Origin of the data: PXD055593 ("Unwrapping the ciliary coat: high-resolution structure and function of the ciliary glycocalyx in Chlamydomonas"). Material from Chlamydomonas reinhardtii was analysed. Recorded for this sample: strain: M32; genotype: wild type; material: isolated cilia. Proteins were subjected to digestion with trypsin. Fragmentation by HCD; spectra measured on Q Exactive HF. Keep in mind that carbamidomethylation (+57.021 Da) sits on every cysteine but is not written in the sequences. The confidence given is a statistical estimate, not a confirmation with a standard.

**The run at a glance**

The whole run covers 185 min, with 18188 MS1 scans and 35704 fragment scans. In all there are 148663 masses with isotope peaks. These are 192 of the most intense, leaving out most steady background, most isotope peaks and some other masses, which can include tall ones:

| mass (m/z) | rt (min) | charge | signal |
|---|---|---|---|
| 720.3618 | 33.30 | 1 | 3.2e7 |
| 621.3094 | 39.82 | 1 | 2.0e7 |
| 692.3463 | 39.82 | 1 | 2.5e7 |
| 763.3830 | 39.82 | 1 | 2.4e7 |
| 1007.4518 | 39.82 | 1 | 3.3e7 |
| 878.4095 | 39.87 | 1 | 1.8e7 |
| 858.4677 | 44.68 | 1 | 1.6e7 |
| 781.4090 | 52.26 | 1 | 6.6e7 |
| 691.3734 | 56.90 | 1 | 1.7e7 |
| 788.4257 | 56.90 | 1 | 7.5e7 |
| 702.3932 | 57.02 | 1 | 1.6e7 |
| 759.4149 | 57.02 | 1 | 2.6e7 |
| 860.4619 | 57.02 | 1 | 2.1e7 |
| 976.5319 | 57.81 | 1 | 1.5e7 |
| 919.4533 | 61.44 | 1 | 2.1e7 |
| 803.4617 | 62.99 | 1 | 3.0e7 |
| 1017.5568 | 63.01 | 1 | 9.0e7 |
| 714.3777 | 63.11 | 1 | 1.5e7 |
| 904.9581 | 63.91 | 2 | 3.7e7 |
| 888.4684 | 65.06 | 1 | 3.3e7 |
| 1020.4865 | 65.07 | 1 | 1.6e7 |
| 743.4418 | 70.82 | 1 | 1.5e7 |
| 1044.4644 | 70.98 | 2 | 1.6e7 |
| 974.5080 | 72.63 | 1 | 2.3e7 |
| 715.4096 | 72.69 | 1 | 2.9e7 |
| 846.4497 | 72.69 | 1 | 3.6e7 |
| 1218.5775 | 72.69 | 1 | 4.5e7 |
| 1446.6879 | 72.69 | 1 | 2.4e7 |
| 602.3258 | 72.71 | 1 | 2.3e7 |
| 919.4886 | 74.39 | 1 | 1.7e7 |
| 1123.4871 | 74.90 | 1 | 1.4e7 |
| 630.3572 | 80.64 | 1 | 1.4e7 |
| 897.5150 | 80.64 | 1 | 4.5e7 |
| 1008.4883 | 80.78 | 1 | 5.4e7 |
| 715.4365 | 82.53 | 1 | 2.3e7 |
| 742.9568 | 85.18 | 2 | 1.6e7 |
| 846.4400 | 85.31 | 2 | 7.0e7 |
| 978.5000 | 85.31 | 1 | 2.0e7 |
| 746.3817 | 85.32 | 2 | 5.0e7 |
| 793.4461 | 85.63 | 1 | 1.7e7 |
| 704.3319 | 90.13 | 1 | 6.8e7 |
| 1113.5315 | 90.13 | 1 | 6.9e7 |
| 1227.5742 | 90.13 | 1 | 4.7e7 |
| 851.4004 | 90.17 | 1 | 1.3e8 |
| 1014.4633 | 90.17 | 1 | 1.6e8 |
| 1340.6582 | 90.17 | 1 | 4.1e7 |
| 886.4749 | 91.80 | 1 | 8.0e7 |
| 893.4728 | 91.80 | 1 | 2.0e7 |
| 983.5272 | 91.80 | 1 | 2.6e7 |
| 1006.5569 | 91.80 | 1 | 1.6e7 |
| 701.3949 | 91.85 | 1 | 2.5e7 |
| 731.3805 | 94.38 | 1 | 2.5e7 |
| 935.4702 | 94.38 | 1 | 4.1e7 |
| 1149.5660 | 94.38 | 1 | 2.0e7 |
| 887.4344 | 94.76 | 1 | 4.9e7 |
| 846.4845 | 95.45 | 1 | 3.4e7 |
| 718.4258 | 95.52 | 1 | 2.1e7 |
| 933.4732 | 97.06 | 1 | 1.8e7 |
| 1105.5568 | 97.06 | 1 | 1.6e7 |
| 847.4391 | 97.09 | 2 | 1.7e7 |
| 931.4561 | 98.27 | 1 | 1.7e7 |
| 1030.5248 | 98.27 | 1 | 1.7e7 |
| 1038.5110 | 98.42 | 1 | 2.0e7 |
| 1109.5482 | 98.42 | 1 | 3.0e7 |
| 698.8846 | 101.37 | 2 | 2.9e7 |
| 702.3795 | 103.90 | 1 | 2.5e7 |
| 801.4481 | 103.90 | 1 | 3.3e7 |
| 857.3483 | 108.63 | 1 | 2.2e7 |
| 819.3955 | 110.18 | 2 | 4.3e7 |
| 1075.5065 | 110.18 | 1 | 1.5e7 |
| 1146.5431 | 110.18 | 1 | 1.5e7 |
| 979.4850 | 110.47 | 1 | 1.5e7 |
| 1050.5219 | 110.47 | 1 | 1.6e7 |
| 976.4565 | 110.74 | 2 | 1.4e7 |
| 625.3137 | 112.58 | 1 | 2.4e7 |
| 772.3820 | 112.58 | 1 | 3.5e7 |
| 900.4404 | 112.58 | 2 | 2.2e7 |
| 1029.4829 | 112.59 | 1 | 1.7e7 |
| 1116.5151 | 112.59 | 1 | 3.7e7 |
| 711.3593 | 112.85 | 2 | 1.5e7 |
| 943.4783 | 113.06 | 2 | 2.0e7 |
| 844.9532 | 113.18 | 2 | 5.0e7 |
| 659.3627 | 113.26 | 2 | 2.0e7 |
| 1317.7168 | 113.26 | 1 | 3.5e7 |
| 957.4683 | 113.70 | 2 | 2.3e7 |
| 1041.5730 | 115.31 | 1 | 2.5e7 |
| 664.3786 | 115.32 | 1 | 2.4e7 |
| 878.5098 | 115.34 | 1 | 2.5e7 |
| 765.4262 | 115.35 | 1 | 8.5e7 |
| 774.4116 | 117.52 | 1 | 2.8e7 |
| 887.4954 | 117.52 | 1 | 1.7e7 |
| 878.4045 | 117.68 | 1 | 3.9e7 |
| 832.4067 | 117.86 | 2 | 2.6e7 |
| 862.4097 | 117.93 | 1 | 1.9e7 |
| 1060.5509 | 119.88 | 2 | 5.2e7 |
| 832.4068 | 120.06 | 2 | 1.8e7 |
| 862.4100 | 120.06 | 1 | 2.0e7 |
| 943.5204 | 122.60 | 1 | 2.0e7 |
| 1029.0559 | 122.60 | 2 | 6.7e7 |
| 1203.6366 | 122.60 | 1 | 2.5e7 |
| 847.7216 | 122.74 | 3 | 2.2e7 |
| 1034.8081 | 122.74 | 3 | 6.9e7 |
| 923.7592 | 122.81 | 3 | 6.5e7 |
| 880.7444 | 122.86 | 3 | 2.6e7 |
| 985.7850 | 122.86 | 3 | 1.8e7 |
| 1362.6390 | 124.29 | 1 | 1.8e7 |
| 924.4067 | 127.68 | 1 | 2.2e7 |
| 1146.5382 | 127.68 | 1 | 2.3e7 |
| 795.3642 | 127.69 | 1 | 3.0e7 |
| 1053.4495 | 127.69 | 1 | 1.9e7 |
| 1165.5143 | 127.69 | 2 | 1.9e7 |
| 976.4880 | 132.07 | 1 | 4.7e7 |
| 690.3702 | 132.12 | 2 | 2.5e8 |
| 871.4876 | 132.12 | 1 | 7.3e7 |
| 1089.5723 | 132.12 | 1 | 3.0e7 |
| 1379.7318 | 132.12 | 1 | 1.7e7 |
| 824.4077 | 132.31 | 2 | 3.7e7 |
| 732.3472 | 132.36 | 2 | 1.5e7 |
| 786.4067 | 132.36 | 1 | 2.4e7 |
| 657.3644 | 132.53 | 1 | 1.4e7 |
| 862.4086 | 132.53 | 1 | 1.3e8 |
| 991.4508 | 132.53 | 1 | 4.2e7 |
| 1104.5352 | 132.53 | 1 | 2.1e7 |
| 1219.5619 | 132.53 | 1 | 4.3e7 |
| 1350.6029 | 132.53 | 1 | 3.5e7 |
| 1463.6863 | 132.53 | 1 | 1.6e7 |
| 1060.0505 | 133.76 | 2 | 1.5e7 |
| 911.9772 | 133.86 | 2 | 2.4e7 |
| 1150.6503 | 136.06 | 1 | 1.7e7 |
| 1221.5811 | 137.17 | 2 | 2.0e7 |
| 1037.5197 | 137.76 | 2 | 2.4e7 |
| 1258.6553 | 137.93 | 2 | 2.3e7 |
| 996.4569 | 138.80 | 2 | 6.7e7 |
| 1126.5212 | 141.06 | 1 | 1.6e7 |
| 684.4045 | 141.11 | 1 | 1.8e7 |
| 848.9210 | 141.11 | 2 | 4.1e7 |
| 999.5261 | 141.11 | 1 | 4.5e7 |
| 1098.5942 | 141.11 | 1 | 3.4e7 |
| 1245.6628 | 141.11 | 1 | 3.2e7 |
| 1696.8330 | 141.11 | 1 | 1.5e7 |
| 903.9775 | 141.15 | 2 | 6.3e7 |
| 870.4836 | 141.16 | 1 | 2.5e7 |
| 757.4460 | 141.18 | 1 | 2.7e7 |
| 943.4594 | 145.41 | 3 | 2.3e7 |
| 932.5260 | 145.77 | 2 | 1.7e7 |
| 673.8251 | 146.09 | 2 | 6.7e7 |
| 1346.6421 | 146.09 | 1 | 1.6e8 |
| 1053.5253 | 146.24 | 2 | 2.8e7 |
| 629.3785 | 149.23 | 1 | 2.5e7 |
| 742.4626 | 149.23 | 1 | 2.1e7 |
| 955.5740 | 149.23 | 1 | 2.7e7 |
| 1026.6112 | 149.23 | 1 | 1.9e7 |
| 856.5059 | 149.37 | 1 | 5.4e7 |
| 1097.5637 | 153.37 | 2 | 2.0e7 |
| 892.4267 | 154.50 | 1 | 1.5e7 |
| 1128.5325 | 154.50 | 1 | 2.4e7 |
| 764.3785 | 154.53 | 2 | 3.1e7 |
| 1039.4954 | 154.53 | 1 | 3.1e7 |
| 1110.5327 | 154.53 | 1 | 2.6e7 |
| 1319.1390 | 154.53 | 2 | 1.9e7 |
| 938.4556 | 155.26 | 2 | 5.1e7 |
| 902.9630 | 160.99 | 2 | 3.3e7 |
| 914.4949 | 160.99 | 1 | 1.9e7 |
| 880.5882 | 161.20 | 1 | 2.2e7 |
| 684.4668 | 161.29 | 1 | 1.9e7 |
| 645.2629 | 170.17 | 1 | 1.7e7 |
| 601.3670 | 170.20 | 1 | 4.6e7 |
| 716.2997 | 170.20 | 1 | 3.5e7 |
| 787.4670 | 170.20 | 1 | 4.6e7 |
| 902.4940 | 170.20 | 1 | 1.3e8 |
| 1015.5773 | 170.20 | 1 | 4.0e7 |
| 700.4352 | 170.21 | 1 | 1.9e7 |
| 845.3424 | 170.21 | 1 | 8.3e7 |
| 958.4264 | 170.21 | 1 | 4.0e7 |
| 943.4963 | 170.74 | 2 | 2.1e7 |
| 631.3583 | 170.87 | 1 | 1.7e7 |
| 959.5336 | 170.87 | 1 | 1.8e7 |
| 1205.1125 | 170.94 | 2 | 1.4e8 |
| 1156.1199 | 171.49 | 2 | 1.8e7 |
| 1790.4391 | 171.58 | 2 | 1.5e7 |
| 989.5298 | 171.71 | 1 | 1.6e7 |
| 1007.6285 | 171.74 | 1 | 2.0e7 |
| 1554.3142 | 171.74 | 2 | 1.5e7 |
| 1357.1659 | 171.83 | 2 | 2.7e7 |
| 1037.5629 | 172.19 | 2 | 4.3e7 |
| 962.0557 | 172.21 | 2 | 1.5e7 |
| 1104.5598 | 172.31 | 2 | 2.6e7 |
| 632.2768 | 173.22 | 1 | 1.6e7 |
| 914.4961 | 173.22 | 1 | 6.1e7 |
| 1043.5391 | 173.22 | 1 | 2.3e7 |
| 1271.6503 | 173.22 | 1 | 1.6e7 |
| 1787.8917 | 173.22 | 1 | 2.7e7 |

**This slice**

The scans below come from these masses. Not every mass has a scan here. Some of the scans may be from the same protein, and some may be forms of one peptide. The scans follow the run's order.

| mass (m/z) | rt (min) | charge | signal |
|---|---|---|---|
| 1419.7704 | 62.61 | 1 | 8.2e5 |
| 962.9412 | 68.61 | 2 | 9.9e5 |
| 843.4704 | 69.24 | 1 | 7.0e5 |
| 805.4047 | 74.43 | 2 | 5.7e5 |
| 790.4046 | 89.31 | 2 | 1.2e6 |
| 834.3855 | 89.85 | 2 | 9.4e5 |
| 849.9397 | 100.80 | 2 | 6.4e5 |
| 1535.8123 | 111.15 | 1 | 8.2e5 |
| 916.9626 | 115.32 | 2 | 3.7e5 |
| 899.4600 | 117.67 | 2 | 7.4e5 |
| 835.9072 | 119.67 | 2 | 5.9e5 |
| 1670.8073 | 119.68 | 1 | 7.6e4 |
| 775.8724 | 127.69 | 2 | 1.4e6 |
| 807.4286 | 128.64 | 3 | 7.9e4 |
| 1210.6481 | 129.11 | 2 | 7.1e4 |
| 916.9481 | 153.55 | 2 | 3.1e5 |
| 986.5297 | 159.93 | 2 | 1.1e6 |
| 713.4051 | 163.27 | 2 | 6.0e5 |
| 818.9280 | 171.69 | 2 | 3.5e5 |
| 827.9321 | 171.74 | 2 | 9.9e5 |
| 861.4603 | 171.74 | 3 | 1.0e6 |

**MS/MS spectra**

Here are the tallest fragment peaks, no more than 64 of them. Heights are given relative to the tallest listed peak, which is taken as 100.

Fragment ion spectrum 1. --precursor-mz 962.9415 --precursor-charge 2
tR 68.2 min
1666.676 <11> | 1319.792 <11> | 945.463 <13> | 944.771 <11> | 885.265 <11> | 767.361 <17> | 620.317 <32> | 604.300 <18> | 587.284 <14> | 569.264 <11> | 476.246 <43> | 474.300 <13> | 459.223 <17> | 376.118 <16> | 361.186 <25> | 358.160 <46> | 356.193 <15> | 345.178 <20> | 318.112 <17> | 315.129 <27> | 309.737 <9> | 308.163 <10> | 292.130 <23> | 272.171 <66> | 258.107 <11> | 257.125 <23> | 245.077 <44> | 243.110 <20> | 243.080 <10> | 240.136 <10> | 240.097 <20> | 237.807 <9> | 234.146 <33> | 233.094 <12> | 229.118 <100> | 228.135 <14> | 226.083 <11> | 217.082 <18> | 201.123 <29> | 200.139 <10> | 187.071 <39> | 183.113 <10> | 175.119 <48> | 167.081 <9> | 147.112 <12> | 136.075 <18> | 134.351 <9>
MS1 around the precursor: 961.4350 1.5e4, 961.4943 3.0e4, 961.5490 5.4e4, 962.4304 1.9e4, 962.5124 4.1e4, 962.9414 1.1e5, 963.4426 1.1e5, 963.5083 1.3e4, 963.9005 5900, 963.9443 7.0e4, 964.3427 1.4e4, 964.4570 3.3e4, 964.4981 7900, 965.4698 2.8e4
Top candidate: IDEMGEQVQQYQNQSK
Chance of being right: 90%
From: Dynein gamma chain, flagellar outer arm (ODA2, Q39575)
Peak annotations:
229.118 → b2
358.160 → b3
476.246 → y4
234.146 → y2
201.123 → a2
315.129 → internal-GEQ
345.178 → y3-NH3
604.300 → y5
136.075 → Y immonium
767.361 → y6
459.223 → y4-NH3
318.112 → internal-EMG
376.118 → internal-DEM
356.193 → internal-QVQ
587.284 → y5-NH3
147.112 → y1

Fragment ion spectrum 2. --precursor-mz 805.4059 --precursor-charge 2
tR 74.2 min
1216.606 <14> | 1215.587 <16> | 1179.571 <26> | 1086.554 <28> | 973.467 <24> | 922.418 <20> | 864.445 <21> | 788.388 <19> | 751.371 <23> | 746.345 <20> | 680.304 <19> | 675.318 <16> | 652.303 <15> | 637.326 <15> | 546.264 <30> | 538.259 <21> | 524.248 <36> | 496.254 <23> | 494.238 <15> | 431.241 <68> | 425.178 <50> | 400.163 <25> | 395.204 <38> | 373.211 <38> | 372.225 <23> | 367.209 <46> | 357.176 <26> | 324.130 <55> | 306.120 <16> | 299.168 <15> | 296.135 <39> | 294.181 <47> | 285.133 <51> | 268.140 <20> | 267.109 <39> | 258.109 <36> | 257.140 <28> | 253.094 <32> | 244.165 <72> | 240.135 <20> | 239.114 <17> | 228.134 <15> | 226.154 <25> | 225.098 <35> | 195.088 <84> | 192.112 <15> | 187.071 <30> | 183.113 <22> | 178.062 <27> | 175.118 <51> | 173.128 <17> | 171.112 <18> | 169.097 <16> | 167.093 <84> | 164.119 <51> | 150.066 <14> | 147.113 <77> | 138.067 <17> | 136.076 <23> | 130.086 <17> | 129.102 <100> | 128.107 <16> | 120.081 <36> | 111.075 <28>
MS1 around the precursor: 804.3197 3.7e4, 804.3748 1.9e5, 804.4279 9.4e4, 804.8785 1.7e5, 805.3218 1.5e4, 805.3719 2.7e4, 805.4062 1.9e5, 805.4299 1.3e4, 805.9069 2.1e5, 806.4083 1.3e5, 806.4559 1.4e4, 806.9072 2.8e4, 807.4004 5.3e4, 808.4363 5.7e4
Top candidate: VTGHELNLAEDHFK
Chance of being right: 99%
From: Dynein gamma chain, flagellar outer arm (ODA2, Q39575)
Peak annotations:
129.102 → y1-H2O
147.113 → y1
431.241 → y3
324.130 → internal-GHE
425.178 → internal-TGHE
294.181 → y2
367.209 → a4
296.135 → internal-TGH
395.204 → b4
524.248 → b5
120.081 → F immonium
546.264 → y4
1086.554 → y9
1179.571 → b11
357.176 → internal-ELN
400.163 → internal-DHF
973.467 → y8
751.371 → b7
183.113 → b2-H2O
864.445 → b8
240.135 → b3-H2O
746.345 → y6
173.128 → a2
130.086 → y1-NH3
1215.587 → y10
675.318 → y5
306.120 → internal-GHE-H2O
494.238 → internal-HELN
637.326 → b6
299.168 → internal-NLA

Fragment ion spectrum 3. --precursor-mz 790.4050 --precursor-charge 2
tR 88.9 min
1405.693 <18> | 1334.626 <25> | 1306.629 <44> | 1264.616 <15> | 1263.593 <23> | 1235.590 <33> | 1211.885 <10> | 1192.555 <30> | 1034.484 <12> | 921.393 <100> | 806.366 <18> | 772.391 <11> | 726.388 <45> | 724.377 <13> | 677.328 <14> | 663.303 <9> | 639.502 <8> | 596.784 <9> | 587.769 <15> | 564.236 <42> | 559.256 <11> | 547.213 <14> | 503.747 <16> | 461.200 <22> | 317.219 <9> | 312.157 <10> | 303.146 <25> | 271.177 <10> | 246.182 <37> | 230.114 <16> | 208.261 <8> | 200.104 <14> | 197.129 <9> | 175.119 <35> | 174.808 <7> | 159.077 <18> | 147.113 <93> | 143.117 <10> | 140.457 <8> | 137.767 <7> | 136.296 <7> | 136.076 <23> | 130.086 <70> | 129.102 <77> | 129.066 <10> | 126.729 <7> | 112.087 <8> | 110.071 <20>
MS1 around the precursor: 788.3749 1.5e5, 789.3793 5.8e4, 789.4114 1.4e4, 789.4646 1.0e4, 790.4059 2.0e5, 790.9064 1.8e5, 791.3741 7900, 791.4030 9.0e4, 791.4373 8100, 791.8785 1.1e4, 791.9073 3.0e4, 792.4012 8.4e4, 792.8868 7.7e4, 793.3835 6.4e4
Top candidate: YREDIEDLTGAAVK
Chance of being right: 99%
From: Dynein gamma chain, flagellar outer arm (ODA2, Q39575)
Peak annotations:
921.393 → b7
147.113 → y1
129.102 → y1-H2O
130.086 → y1-NH3
1306.629 → a12
564.236 → b4
246.182 → y2
1235.590 → a11
1192.555 → b10
303.146 → b2-NH3
1334.626 → b12
136.076 → Y immonium
1263.593 → b11
461.200 → b7^2+
159.077 → internal-TG
806.366 → b6
230.114 → internal-TGA
587.769 → b10-H2O^2+
200.104 → internal-GAA
547.213 → b4-NH3
677.328 → b5
1034.484 → b8
559.256 → b9-H2O^2+
129.066 → internal-GA
596.784 → b10^2+
317.219 → y3
112.087 → R-NH3 immonium

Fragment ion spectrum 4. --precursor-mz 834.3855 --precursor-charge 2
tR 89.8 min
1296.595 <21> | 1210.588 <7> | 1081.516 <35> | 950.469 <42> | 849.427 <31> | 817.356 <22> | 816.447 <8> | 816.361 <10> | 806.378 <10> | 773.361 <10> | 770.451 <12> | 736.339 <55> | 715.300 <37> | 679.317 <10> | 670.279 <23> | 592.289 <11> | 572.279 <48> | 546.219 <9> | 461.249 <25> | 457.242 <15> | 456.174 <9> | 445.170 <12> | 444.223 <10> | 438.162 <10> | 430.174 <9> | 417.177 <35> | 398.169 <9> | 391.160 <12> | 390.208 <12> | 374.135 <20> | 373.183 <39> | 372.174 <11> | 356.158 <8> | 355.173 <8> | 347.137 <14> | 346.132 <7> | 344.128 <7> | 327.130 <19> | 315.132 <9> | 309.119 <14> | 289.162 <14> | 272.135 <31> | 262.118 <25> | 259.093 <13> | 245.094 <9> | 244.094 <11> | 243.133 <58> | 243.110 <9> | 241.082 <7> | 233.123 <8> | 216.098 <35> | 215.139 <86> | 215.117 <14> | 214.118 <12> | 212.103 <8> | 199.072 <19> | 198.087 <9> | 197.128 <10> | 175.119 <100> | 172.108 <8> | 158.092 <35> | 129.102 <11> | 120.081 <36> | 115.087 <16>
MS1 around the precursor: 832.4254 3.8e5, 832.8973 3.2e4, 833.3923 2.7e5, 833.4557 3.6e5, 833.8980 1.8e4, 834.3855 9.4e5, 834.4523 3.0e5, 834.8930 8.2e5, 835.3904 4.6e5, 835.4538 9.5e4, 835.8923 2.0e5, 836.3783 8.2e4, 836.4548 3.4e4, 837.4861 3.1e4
Top candidate: LEESQMTLGSMATNR
Chance of being right: 90%
From: Dynein gamma chain, flagellar outer arm (ODA2, Q39575)
Peak annotations:
175.119 → y1
215.139 → a2
243.133 → b2
736.339 → y7
950.469 → y9
373.183 → y3-NH3
1081.516 → y10
216.098 → internal-SQ
158.092 → y1-NH3
272.135 → y2-NH3
849.427 → y8
461.249 → y4
1296.595 → y12
289.162 → y2
347.137 → internal-SQM
259.093 → internal-EE
390.208 → y3
592.289 → y5
372.174 → b3
679.317 → y6
444.223 → y4-NH3
198.087 → internal-SQ-H2O
241.082 → internal-EE-H2O

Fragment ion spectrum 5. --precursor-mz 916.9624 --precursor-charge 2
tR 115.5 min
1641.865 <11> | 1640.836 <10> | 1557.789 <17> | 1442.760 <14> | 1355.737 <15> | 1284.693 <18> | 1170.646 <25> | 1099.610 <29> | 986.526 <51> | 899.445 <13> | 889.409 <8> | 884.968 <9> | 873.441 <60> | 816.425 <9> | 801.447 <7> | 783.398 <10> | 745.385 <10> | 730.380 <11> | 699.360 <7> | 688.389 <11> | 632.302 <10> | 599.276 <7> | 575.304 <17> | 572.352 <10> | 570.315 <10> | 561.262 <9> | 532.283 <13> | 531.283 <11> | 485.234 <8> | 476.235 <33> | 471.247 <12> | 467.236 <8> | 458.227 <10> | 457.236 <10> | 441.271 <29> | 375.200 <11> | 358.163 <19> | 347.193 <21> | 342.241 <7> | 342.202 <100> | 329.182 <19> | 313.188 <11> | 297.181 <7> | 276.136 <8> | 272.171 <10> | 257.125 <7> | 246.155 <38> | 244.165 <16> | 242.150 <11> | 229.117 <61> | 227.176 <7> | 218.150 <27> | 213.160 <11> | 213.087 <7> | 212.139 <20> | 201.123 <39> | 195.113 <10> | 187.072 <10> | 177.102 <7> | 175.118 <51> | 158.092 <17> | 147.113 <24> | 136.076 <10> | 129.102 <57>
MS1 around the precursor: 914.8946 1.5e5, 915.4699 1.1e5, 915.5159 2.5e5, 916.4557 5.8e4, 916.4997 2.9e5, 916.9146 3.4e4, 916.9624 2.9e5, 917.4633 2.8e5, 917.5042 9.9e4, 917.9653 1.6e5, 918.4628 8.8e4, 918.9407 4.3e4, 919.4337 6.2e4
Top candidate: KM[Oxidation]DSANALIGALAGEEAR
Chance of being right: 99%
From: Dynein gamma chain, flagellar outer arm (ODA2, Q39575)
Peak annotations:
873.441 → y9
986.526 → y10
175.118 → y1
246.155 → y2
1099.610 → y11
1170.646 → y12
212.139 → b2-CH4SO
1284.693 → y13
158.092 → y1-NH3
1557.789 → y16
1355.737 → y14
1442.760 → y15
242.150 → internal-IGA
375.200 → y3
313.188 → internal-GALA
745.385 → y7
632.302 → y6
783.398 → b8-CH4SO
561.262 → y5
816.425 → y8
884.968 → precursor-CH4SO^2+
276.136 → b2
485.234 → b5-CH4SO
257.125 → internal-ANA
599.276 → b6-CH4SO

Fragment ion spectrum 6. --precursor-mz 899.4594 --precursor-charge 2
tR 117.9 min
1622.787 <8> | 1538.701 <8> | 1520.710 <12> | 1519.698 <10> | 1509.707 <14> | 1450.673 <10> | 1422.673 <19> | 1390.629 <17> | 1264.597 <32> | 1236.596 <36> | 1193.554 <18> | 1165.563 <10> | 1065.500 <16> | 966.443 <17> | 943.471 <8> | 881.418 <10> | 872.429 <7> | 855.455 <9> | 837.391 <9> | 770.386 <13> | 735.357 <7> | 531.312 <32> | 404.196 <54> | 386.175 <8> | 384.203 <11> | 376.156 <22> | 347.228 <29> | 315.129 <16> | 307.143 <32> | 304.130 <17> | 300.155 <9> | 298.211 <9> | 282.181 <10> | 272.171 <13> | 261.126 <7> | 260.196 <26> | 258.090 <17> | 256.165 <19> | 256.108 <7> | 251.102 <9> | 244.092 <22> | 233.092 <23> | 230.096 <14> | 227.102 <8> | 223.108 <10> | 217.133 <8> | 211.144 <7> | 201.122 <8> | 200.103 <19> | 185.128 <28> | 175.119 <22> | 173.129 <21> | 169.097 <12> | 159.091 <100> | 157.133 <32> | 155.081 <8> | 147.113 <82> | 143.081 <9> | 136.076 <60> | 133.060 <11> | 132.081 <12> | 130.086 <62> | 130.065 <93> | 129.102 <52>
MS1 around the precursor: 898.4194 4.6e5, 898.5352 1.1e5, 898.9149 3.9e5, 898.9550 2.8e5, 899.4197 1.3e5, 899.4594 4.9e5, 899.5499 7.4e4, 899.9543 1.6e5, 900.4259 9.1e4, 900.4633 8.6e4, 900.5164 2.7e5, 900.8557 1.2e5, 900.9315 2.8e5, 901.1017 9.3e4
Top candidate: YSAPFRDEVQAWSIK as its M+1 isotope
Chance of being right: 99%
From: Dynein gamma chain, flagellar outer arm (ODA2, Q39575)
Peak annotations:
159.091 → W immonium
147.113 → y1
130.086 → y1-NH3
136.076 → Y immonium
129.102 → y1-H2O
1236.596 → a11
1264.597 → b11
347.228 → y3
260.196 → y2
233.092 → b2-H2O
173.129 → internal-SI-CO
1422.673 → a12
200.103 → internal-QA
1193.554 → b10
304.130 → b3-H2O
1065.500 → b9
169.097 → internal-AP
1520.710 → b13-H2O isotope
1519.698 → b13-H2O
223.108 → a2
1450.673 → b12
1165.563 → a10
251.102 → b2
837.391 → b7
201.122 → internal-SI

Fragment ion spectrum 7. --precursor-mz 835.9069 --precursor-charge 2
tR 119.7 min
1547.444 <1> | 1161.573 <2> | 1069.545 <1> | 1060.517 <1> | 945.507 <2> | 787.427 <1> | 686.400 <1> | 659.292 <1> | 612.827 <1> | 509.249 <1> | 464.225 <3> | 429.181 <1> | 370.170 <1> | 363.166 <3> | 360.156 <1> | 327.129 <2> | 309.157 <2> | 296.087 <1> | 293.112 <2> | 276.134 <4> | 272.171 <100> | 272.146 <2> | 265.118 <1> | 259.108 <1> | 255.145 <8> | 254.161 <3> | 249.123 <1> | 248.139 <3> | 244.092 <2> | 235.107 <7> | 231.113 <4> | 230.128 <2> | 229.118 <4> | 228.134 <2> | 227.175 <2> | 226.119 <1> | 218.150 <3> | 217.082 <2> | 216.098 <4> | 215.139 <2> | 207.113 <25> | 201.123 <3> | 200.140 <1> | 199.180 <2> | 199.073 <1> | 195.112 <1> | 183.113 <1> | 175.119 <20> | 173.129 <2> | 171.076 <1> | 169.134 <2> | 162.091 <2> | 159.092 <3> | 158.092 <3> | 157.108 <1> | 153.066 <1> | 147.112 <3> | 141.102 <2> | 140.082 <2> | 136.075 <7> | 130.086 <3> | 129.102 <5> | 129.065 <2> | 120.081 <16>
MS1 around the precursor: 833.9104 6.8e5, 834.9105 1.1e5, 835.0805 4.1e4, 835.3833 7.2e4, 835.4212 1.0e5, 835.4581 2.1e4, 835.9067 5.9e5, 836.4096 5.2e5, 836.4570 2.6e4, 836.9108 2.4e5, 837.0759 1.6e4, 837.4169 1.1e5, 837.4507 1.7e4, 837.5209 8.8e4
Top candidate: SFQFTDGTTVSLDPR
Chance of being right: 99%
From: Dynein gamma chain, flagellar outer arm (ODA2, Q39575)
Peak annotations:
272.171 → y2
207.113 → a2
175.119 → y1
120.081 → F immonium
255.145 → y2-NH3
235.107 → b2
276.134 → internal-FQ
229.118 → internal-LD
231.113 → internal-FT-H2O
363.166 → b3
158.092 → y1-NH3
201.123 → internal-TV
248.139 → internal-FQ-CO
254.161 → y2-H2O
173.129 → internal-TV-CO
1161.573 → y11
217.082 → internal-TD
787.427 → y7
1060.517 → y10
249.123 → internal-FT
370.170 → y3-NH3
157.108 → y1-H2O
183.113 → internal-TV-H2O

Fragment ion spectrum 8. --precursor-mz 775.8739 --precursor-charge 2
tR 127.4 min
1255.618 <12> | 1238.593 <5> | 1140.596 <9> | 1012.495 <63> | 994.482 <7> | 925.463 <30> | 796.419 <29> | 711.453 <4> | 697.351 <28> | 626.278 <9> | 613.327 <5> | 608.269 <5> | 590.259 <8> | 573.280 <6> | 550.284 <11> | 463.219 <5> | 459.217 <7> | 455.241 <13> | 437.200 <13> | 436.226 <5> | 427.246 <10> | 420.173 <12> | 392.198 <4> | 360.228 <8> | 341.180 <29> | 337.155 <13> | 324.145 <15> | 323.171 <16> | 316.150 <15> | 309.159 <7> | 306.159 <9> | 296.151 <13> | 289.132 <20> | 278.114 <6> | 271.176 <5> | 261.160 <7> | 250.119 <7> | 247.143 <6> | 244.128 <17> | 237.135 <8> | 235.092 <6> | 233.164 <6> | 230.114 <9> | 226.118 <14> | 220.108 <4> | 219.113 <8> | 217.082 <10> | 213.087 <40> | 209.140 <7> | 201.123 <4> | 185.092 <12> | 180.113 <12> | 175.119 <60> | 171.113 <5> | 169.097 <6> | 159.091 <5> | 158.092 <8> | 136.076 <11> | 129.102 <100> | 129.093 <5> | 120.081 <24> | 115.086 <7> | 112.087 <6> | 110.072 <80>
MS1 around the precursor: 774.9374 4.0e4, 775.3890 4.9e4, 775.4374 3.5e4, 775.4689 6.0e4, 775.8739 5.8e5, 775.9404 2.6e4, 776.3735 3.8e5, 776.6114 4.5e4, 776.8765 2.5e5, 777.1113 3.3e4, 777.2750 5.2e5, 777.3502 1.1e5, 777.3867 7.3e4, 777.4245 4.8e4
Top candidate: [Gln->pyro-Glu]-QSPDKSEVFLMMR
Chance of being right: 99%
From: Dynein gamma chain, flagellar outer arm (ODA2, Q39575)
Peak annotations:
1012.495 → y8
175.119 → y1
925.463 → y7
341.180 → internal-PDK
796.419 → y6
697.351 → y5
120.081 → F immonium
289.132 → y2-NH3
316.150 → internal-SEV
437.200 → y3
1255.618 → y10
420.173 → y3-NH3
550.284 → y4
306.159 → y2
1140.596 → y9
626.278 → b6
360.228 → internal-VFL
158.092 → y1-NH3
994.482 → y8-H2O
112.087 → R-NH3 immonium
278.114 → b3-H2O
1238.593 → y10-NH3
463.219 → internal-SEVF
608.269 → b6-H2O
392.198 → internal-FLM

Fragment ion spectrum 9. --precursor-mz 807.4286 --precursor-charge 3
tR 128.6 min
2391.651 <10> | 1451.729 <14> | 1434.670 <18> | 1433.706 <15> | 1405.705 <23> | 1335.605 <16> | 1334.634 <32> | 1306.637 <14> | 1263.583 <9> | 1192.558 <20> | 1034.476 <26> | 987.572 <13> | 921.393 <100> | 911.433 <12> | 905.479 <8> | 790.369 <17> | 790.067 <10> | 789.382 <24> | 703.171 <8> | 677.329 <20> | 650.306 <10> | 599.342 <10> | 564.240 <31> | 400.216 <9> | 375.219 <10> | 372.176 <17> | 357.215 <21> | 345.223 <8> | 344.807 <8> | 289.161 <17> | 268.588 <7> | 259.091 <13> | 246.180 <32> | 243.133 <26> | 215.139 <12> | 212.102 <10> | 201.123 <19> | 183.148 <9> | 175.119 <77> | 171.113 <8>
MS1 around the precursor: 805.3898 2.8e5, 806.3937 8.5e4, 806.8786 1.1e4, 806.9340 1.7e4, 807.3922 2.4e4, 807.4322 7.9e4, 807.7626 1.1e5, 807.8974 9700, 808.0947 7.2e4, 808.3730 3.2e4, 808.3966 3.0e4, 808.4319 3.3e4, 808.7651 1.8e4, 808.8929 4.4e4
Relative to scan 3, this peptide measures about 840.47 Da heavier. Recurring here: scan 3's b4, b5, b7, b8, b10, b11, b12 and y2. Shifted by that mass: scan 3's y1 to 987.572 (y8 here).
Top candidate: YREDIEDLTGAAVKEEIIEVK
Chance of being right: 99%
From: Dynein gamma chain, flagellar outer arm (ODA2, Q39575)
Peak annotations:
921.393 → b7
1334.634 → b12
246.180 → y2
564.240 → b4
1034.476 → b8
243.133 → internal-IE
357.215 → y3-H2O
677.329 → b5
1192.558 → b10
372.176 → internal-EEI
259.091 → internal-EE
987.572 → y8
215.139 → internal-LT
375.219 → y3
1263.583 → b11
171.113 → internal-AV

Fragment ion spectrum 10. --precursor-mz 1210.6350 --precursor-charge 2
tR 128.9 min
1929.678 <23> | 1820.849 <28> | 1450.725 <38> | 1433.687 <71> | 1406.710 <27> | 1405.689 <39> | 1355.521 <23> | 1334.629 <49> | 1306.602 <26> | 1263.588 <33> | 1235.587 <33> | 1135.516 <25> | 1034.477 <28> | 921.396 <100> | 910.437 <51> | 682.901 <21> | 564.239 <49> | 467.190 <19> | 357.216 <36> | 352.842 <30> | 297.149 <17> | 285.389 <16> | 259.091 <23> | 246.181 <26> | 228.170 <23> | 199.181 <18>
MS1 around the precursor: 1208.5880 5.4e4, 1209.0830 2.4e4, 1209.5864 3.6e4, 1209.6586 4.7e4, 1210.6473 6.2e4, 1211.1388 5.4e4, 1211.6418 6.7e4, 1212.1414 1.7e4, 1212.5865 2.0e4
Same neutral mass as scan 9, at another charge and at about the same time. Shared peaks include scan 9's b4, b7, b8, b11, b12 and y2.
Top candidate: YREDIEDLTGAAVKEEIIEVK
Chance of being right: 90%
From: Dynein gamma chain, flagellar outer arm (ODA2, Q39575)
Peak annotations:
921.396 → b7
1433.687 → b13
910.437 → b16^2+
1334.629 → b12
564.239 → b4
1405.689 → a13
357.216 → y3-H2O
1263.588 → b11
1235.587 → a11
1034.477 → b8
246.181 → y2
1135.516 → b9
228.170 → y2-H2O
259.091 → internal-EE

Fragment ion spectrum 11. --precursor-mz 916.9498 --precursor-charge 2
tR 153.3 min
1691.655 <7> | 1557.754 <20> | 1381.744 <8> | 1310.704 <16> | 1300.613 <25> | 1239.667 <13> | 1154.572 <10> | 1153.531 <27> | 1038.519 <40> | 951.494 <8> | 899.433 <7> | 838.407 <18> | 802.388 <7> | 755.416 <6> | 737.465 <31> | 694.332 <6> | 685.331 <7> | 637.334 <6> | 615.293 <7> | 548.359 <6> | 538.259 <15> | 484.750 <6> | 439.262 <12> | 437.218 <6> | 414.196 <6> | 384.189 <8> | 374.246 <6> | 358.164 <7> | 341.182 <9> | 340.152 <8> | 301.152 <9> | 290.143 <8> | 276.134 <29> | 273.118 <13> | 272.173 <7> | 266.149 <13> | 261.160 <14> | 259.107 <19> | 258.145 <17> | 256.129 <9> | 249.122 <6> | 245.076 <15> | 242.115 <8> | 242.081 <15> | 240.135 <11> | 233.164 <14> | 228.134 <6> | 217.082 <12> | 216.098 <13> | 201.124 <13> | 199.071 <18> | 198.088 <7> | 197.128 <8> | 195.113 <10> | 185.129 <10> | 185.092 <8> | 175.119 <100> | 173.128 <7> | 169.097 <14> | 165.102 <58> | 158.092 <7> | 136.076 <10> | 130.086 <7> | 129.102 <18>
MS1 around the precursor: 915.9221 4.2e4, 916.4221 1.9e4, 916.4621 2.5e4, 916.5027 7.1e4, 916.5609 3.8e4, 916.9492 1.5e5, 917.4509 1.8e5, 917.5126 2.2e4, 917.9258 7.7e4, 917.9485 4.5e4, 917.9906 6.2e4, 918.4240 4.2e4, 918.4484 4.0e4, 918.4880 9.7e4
Top candidate: FQSGLFDSLSNVTFDR
Chance of being right: 99%
From: Dynein gamma chain, flagellar outer arm (ODA2, Q39575)
Peak annotations:
175.119 → y1
1038.519 → y9
276.134 → b2
1153.531 → y10
1300.613 → y11
1557.754 → y14
259.107 → b2-NH3
838.407 → y7
258.145 → internal-SGL
538.259 → y4
273.118 → y2-NH3
240.135 → internal-SGL-H2O
301.152 → internal-SNV
951.494 → y8
290.143 → y2
158.092 → y1-NH3
637.334 → y5
437.218 → y3

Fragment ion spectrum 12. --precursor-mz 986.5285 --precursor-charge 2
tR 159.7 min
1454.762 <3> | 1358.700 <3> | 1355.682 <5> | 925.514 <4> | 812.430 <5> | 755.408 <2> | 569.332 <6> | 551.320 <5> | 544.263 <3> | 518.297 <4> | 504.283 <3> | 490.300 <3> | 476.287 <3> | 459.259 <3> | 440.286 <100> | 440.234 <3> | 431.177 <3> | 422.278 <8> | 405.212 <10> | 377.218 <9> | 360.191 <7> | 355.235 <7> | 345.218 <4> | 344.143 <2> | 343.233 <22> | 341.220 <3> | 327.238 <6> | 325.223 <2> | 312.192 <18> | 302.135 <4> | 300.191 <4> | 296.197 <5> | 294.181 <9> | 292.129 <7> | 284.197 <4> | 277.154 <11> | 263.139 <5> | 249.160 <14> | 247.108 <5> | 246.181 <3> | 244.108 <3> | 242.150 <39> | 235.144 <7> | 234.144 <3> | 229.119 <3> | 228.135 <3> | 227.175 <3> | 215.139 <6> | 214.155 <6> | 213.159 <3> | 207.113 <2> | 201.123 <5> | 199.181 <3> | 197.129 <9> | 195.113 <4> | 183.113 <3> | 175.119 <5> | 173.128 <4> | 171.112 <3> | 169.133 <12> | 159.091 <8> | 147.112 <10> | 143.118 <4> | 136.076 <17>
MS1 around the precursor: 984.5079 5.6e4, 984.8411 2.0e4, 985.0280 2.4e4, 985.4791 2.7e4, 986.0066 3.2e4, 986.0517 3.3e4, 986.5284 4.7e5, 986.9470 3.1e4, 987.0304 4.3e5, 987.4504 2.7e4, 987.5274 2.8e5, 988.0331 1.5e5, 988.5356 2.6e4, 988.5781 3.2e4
Top candidate: AGIIYVSDVELGWEPPVK
Chance of being right: 99%
From: Dynein gamma chain, flagellar outer arm (ODA2, Q39575)
Peak annotations:
440.286 → y4
242.150 → b3
343.233 → y3
136.076 → Y immonium
249.160 → internal-IY-CO
169.133 → internal-PV-CO
277.154 → internal-IY
147.112 → y1
197.129 → internal-PV
294.181 → internal-PPV
422.278 → y4-H2O
159.091 → W immonium
235.144 → internal-YV-CO
355.235 → b4
327.238 → a4
214.155 → a3
569.332 → y5
551.320 → y5-H2O
201.123 → internal-VE-CO
812.430 → y7
1355.682 → y12
263.139 → internal-YV
518.297 → b5
143.118 → internal-GI-CO
925.514 → y8
195.113 → internal-PP
284.197 → internal-GII
302.135 → internal-VSD
1454.762 → y13
431.177 → internal-SDVE
229.119 → internal-VE
199.181 → internal-II-CO
171.112 → internal-GI
490.300 → a5
246.181 → y2
227.175 → internal-II
244.108 → internal-GW
755.408 → y6
325.223 → y3-H2O
344.143 → internal-DVE

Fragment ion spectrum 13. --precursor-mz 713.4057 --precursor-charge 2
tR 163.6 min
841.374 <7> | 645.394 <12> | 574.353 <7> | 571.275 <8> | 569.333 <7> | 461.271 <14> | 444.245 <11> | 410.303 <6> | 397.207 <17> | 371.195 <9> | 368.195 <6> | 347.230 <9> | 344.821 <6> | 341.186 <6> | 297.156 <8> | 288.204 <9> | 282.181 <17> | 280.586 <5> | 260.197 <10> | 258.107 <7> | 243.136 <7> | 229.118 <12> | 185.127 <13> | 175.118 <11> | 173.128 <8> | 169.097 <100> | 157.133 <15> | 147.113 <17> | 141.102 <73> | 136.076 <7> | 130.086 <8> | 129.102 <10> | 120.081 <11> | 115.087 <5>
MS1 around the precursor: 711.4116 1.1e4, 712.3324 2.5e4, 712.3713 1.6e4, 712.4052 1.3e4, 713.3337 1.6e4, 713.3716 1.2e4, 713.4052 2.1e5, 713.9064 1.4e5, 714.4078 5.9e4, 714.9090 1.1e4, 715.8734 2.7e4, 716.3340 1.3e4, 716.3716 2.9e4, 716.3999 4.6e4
Top candidate: PALDAALEALNSIK
Chance of being right: 99%
From: Dynein gamma chain, flagellar outer arm (ODA2, Q39575)
Peak annotations:
169.097 → b2
141.102 → a2
147.113 → y1
397.207 → b4
282.181 → b3
157.133 → internal-AL-CO
461.271 → y4
185.127 → internal-AL
229.118 → internal-LD
645.394 → y6
444.245 → y4-NH3
129.102 → y1-H2O
260.197 → y2
347.230 → y3
371.195 → internal-ALDA
130.086 → y1-NH3
574.353 → y5
243.136 → internal-LE
258.107 → internal-DAA

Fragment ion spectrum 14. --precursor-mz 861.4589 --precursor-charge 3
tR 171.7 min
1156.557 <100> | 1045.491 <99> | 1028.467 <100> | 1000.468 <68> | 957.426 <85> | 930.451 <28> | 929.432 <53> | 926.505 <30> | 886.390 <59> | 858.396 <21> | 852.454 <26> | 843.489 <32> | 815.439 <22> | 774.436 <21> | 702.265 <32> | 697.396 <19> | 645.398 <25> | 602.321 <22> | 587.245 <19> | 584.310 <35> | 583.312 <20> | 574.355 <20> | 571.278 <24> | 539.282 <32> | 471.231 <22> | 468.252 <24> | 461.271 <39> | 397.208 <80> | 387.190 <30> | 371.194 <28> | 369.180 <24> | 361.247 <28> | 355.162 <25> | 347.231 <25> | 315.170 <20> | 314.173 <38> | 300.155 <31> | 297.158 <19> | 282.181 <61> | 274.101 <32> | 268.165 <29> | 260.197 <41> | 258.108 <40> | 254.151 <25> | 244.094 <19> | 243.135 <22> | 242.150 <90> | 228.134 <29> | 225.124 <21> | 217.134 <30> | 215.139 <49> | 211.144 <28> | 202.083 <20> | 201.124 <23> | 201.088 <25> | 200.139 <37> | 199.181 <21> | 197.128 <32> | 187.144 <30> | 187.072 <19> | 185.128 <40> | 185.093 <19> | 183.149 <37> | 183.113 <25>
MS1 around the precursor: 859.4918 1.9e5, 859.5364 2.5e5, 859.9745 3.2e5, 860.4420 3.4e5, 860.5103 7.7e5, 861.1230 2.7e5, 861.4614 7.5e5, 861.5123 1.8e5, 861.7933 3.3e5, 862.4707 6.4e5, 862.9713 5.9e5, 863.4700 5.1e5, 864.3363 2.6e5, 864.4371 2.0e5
Top candidate: DDAERDLAAAKPALDAALEALNSIK as its M+1 isotope
Chance of being right: 99%
From: Dynein gamma chain, flagellar outer arm (ODA2, Q39575)
Peak annotations:
1156.557 → b11
1028.467 → b10
957.426 → b9
397.208 → internal-PALD
1000.468 → a10
282.181 → internal-PAL
886.390 → b8
929.432 → a9
260.197 → y2
258.108 → internal-DAA
461.271 → y4
314.173 → internal-ALE
539.282 → internal-PALDAA
274.101 → a3
702.265 → b6
300.155 → internal-DLA
371.194 → internal-DLAA
347.231 → y3
645.398 → y6
774.436 → y7
858.396 → a8
574.355 → y5
587.245 → b5

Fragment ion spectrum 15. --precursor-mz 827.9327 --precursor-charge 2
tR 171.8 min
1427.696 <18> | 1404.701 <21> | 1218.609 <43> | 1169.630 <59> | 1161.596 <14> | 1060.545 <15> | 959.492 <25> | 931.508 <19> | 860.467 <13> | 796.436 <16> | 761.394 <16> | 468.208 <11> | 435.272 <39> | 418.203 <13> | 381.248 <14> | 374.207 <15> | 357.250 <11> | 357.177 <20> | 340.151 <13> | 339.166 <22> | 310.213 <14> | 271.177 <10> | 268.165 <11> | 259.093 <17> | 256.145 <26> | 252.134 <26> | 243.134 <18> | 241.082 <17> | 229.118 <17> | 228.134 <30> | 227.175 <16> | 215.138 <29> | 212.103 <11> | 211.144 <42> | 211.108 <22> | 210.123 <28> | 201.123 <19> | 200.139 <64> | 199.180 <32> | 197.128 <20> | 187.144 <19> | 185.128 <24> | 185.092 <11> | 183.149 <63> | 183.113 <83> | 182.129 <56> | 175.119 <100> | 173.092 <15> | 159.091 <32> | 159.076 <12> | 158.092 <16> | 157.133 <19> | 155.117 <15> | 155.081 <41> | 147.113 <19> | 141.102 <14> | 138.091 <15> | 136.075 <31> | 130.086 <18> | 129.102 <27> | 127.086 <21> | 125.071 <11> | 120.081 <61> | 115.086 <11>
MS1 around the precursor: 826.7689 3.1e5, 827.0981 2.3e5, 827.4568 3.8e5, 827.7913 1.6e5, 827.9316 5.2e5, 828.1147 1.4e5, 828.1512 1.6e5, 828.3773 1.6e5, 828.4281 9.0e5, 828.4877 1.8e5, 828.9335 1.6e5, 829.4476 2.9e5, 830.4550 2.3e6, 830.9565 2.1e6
Top candidate: QVEEPIYFVDFLR
Chance of being right: 99%
From: Dynein gamma chain, flagellar outer arm (ODA2, Q39575)
Peak annotations:
175.119 → y1
200.139 → a2
120.081 → F immonium
1169.630 → y9
435.272 → y3
136.075 → Y immonium
228.134 → b2
210.123 → b2-H2O
959.492 → y7
211.108 → b2-NH3
339.166 → b3-H2O
357.177 → b3
1427.696 → y11
796.436 → y6
158.092 → y1-NH3
374.207 → internal-PIY
340.151 → b3-NH3
468.208 → b4-H2O
271.177 → y2-NH3

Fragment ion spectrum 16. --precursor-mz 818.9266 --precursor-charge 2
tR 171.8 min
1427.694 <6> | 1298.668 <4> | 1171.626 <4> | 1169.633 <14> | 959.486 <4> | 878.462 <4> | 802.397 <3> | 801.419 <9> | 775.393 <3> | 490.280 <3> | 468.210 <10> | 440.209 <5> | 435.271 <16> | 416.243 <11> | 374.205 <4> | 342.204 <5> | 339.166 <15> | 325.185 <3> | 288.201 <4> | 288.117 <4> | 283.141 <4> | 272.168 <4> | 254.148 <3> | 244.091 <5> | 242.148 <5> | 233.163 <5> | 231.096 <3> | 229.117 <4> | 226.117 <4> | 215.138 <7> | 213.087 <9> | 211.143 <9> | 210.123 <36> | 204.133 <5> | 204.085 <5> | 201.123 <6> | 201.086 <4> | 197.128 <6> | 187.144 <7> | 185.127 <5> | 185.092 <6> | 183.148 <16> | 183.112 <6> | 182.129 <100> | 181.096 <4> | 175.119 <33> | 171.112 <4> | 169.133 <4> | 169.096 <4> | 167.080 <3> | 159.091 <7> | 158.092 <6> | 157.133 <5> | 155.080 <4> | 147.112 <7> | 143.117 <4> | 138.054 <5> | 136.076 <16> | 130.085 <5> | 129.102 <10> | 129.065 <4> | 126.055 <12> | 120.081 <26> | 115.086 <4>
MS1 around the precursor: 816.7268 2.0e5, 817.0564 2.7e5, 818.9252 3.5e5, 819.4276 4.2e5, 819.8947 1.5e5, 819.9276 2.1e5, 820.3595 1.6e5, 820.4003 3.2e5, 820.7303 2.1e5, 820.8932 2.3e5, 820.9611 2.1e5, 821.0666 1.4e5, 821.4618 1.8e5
Relative to scan 15, this peptide measures about 18.01 Da lighter. The peaks in common include scan 15's y1, y3, y7 and y9. Shifted by that mass: scan 15's b3 to 339.166.
Top candidate: QVE[Dehydrated]EPIYFVDFLR
Chance of being right: 80%
From: Dynein gamma chain, flagellar outer arm (ODA2, Q39575), if the peptide is right
Peak annotations:
210.123 → b2-H2O
175.119 → y1
120.081 → F immonium
435.271 → y3
136.076 → Y immonium
339.166 → b3
1169.633 → y9
468.210 → b4
158.092 → y1-NH3
374.205 → internal-PIY
959.486 → y7
288.201 → y2
1298.668 → y10

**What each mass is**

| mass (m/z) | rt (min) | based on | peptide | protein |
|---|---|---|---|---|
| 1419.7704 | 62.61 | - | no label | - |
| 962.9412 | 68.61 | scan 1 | IDEMGEQVQQYQNQSK | ODA2 |
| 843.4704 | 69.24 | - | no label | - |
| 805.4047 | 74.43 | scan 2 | VTGHELNLAEDHFK | ODA2 |
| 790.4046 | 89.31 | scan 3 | YREDIEDLTGAAVK | ODA2 |
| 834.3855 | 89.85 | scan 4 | LEESQMTLGSMATNR | ODA2 |
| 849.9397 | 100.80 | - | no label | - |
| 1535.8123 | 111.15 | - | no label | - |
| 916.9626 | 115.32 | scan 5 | KM[Oxidation]DSANALIGALAGEEAR | ODA2 |
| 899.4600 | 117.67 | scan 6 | YSAPFRDEVQAWSIK as its M+1 isotope | ODA2 |
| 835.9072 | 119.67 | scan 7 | SFQFTDGTTVSLDPR | ODA2 |
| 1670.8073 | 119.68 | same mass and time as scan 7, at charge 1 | SFQFTDGTTVSLDPR | ODA2 |
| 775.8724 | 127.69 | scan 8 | [Gln->pyro-Glu]-QSPDKSEVFLMMR | ODA2 |
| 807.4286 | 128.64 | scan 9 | YREDIEDLTGAAVKEEIIEVK | ODA2 |
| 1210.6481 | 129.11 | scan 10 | YREDIEDLTGAAVKEEIIEVK | ODA2 |
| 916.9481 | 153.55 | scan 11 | FQSGLFDSLSNVTFDR | ODA2 |
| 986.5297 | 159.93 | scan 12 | AGIIYVSDVELGWEPPVK | ODA2 |
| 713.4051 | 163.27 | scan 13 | PALDAALEALNSIK | ODA2 |
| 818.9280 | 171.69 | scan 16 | QVE[Dehydrated]EPIYFVDFLR (uncertain) | ODA2, if the peptide is right |
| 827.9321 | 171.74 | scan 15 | QVEEPIYFVDFLR | ODA2 |
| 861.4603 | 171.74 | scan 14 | DDAERDLAAAKPALDAALEALNSIK as its M+1 isotope | ODA2 |

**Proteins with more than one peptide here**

- Scans 1, 2, 3, 4, 5, 6, 7, 8, 9, 10, 11, 12, 13, 14 and 15: 14 peptides of Dynein gamma chain, flagellar outer arm (ODA2, Q39575). These scans cover residues 1280-1295, 1342-1355, 1367-1387, 1425-1454, 1581-1596, 1900-1914, 2009-2021, 2229-2246, 2712-2724, 3120-3144 and 3329-3346 of its 4485 residues. Scan 16 may belong here too.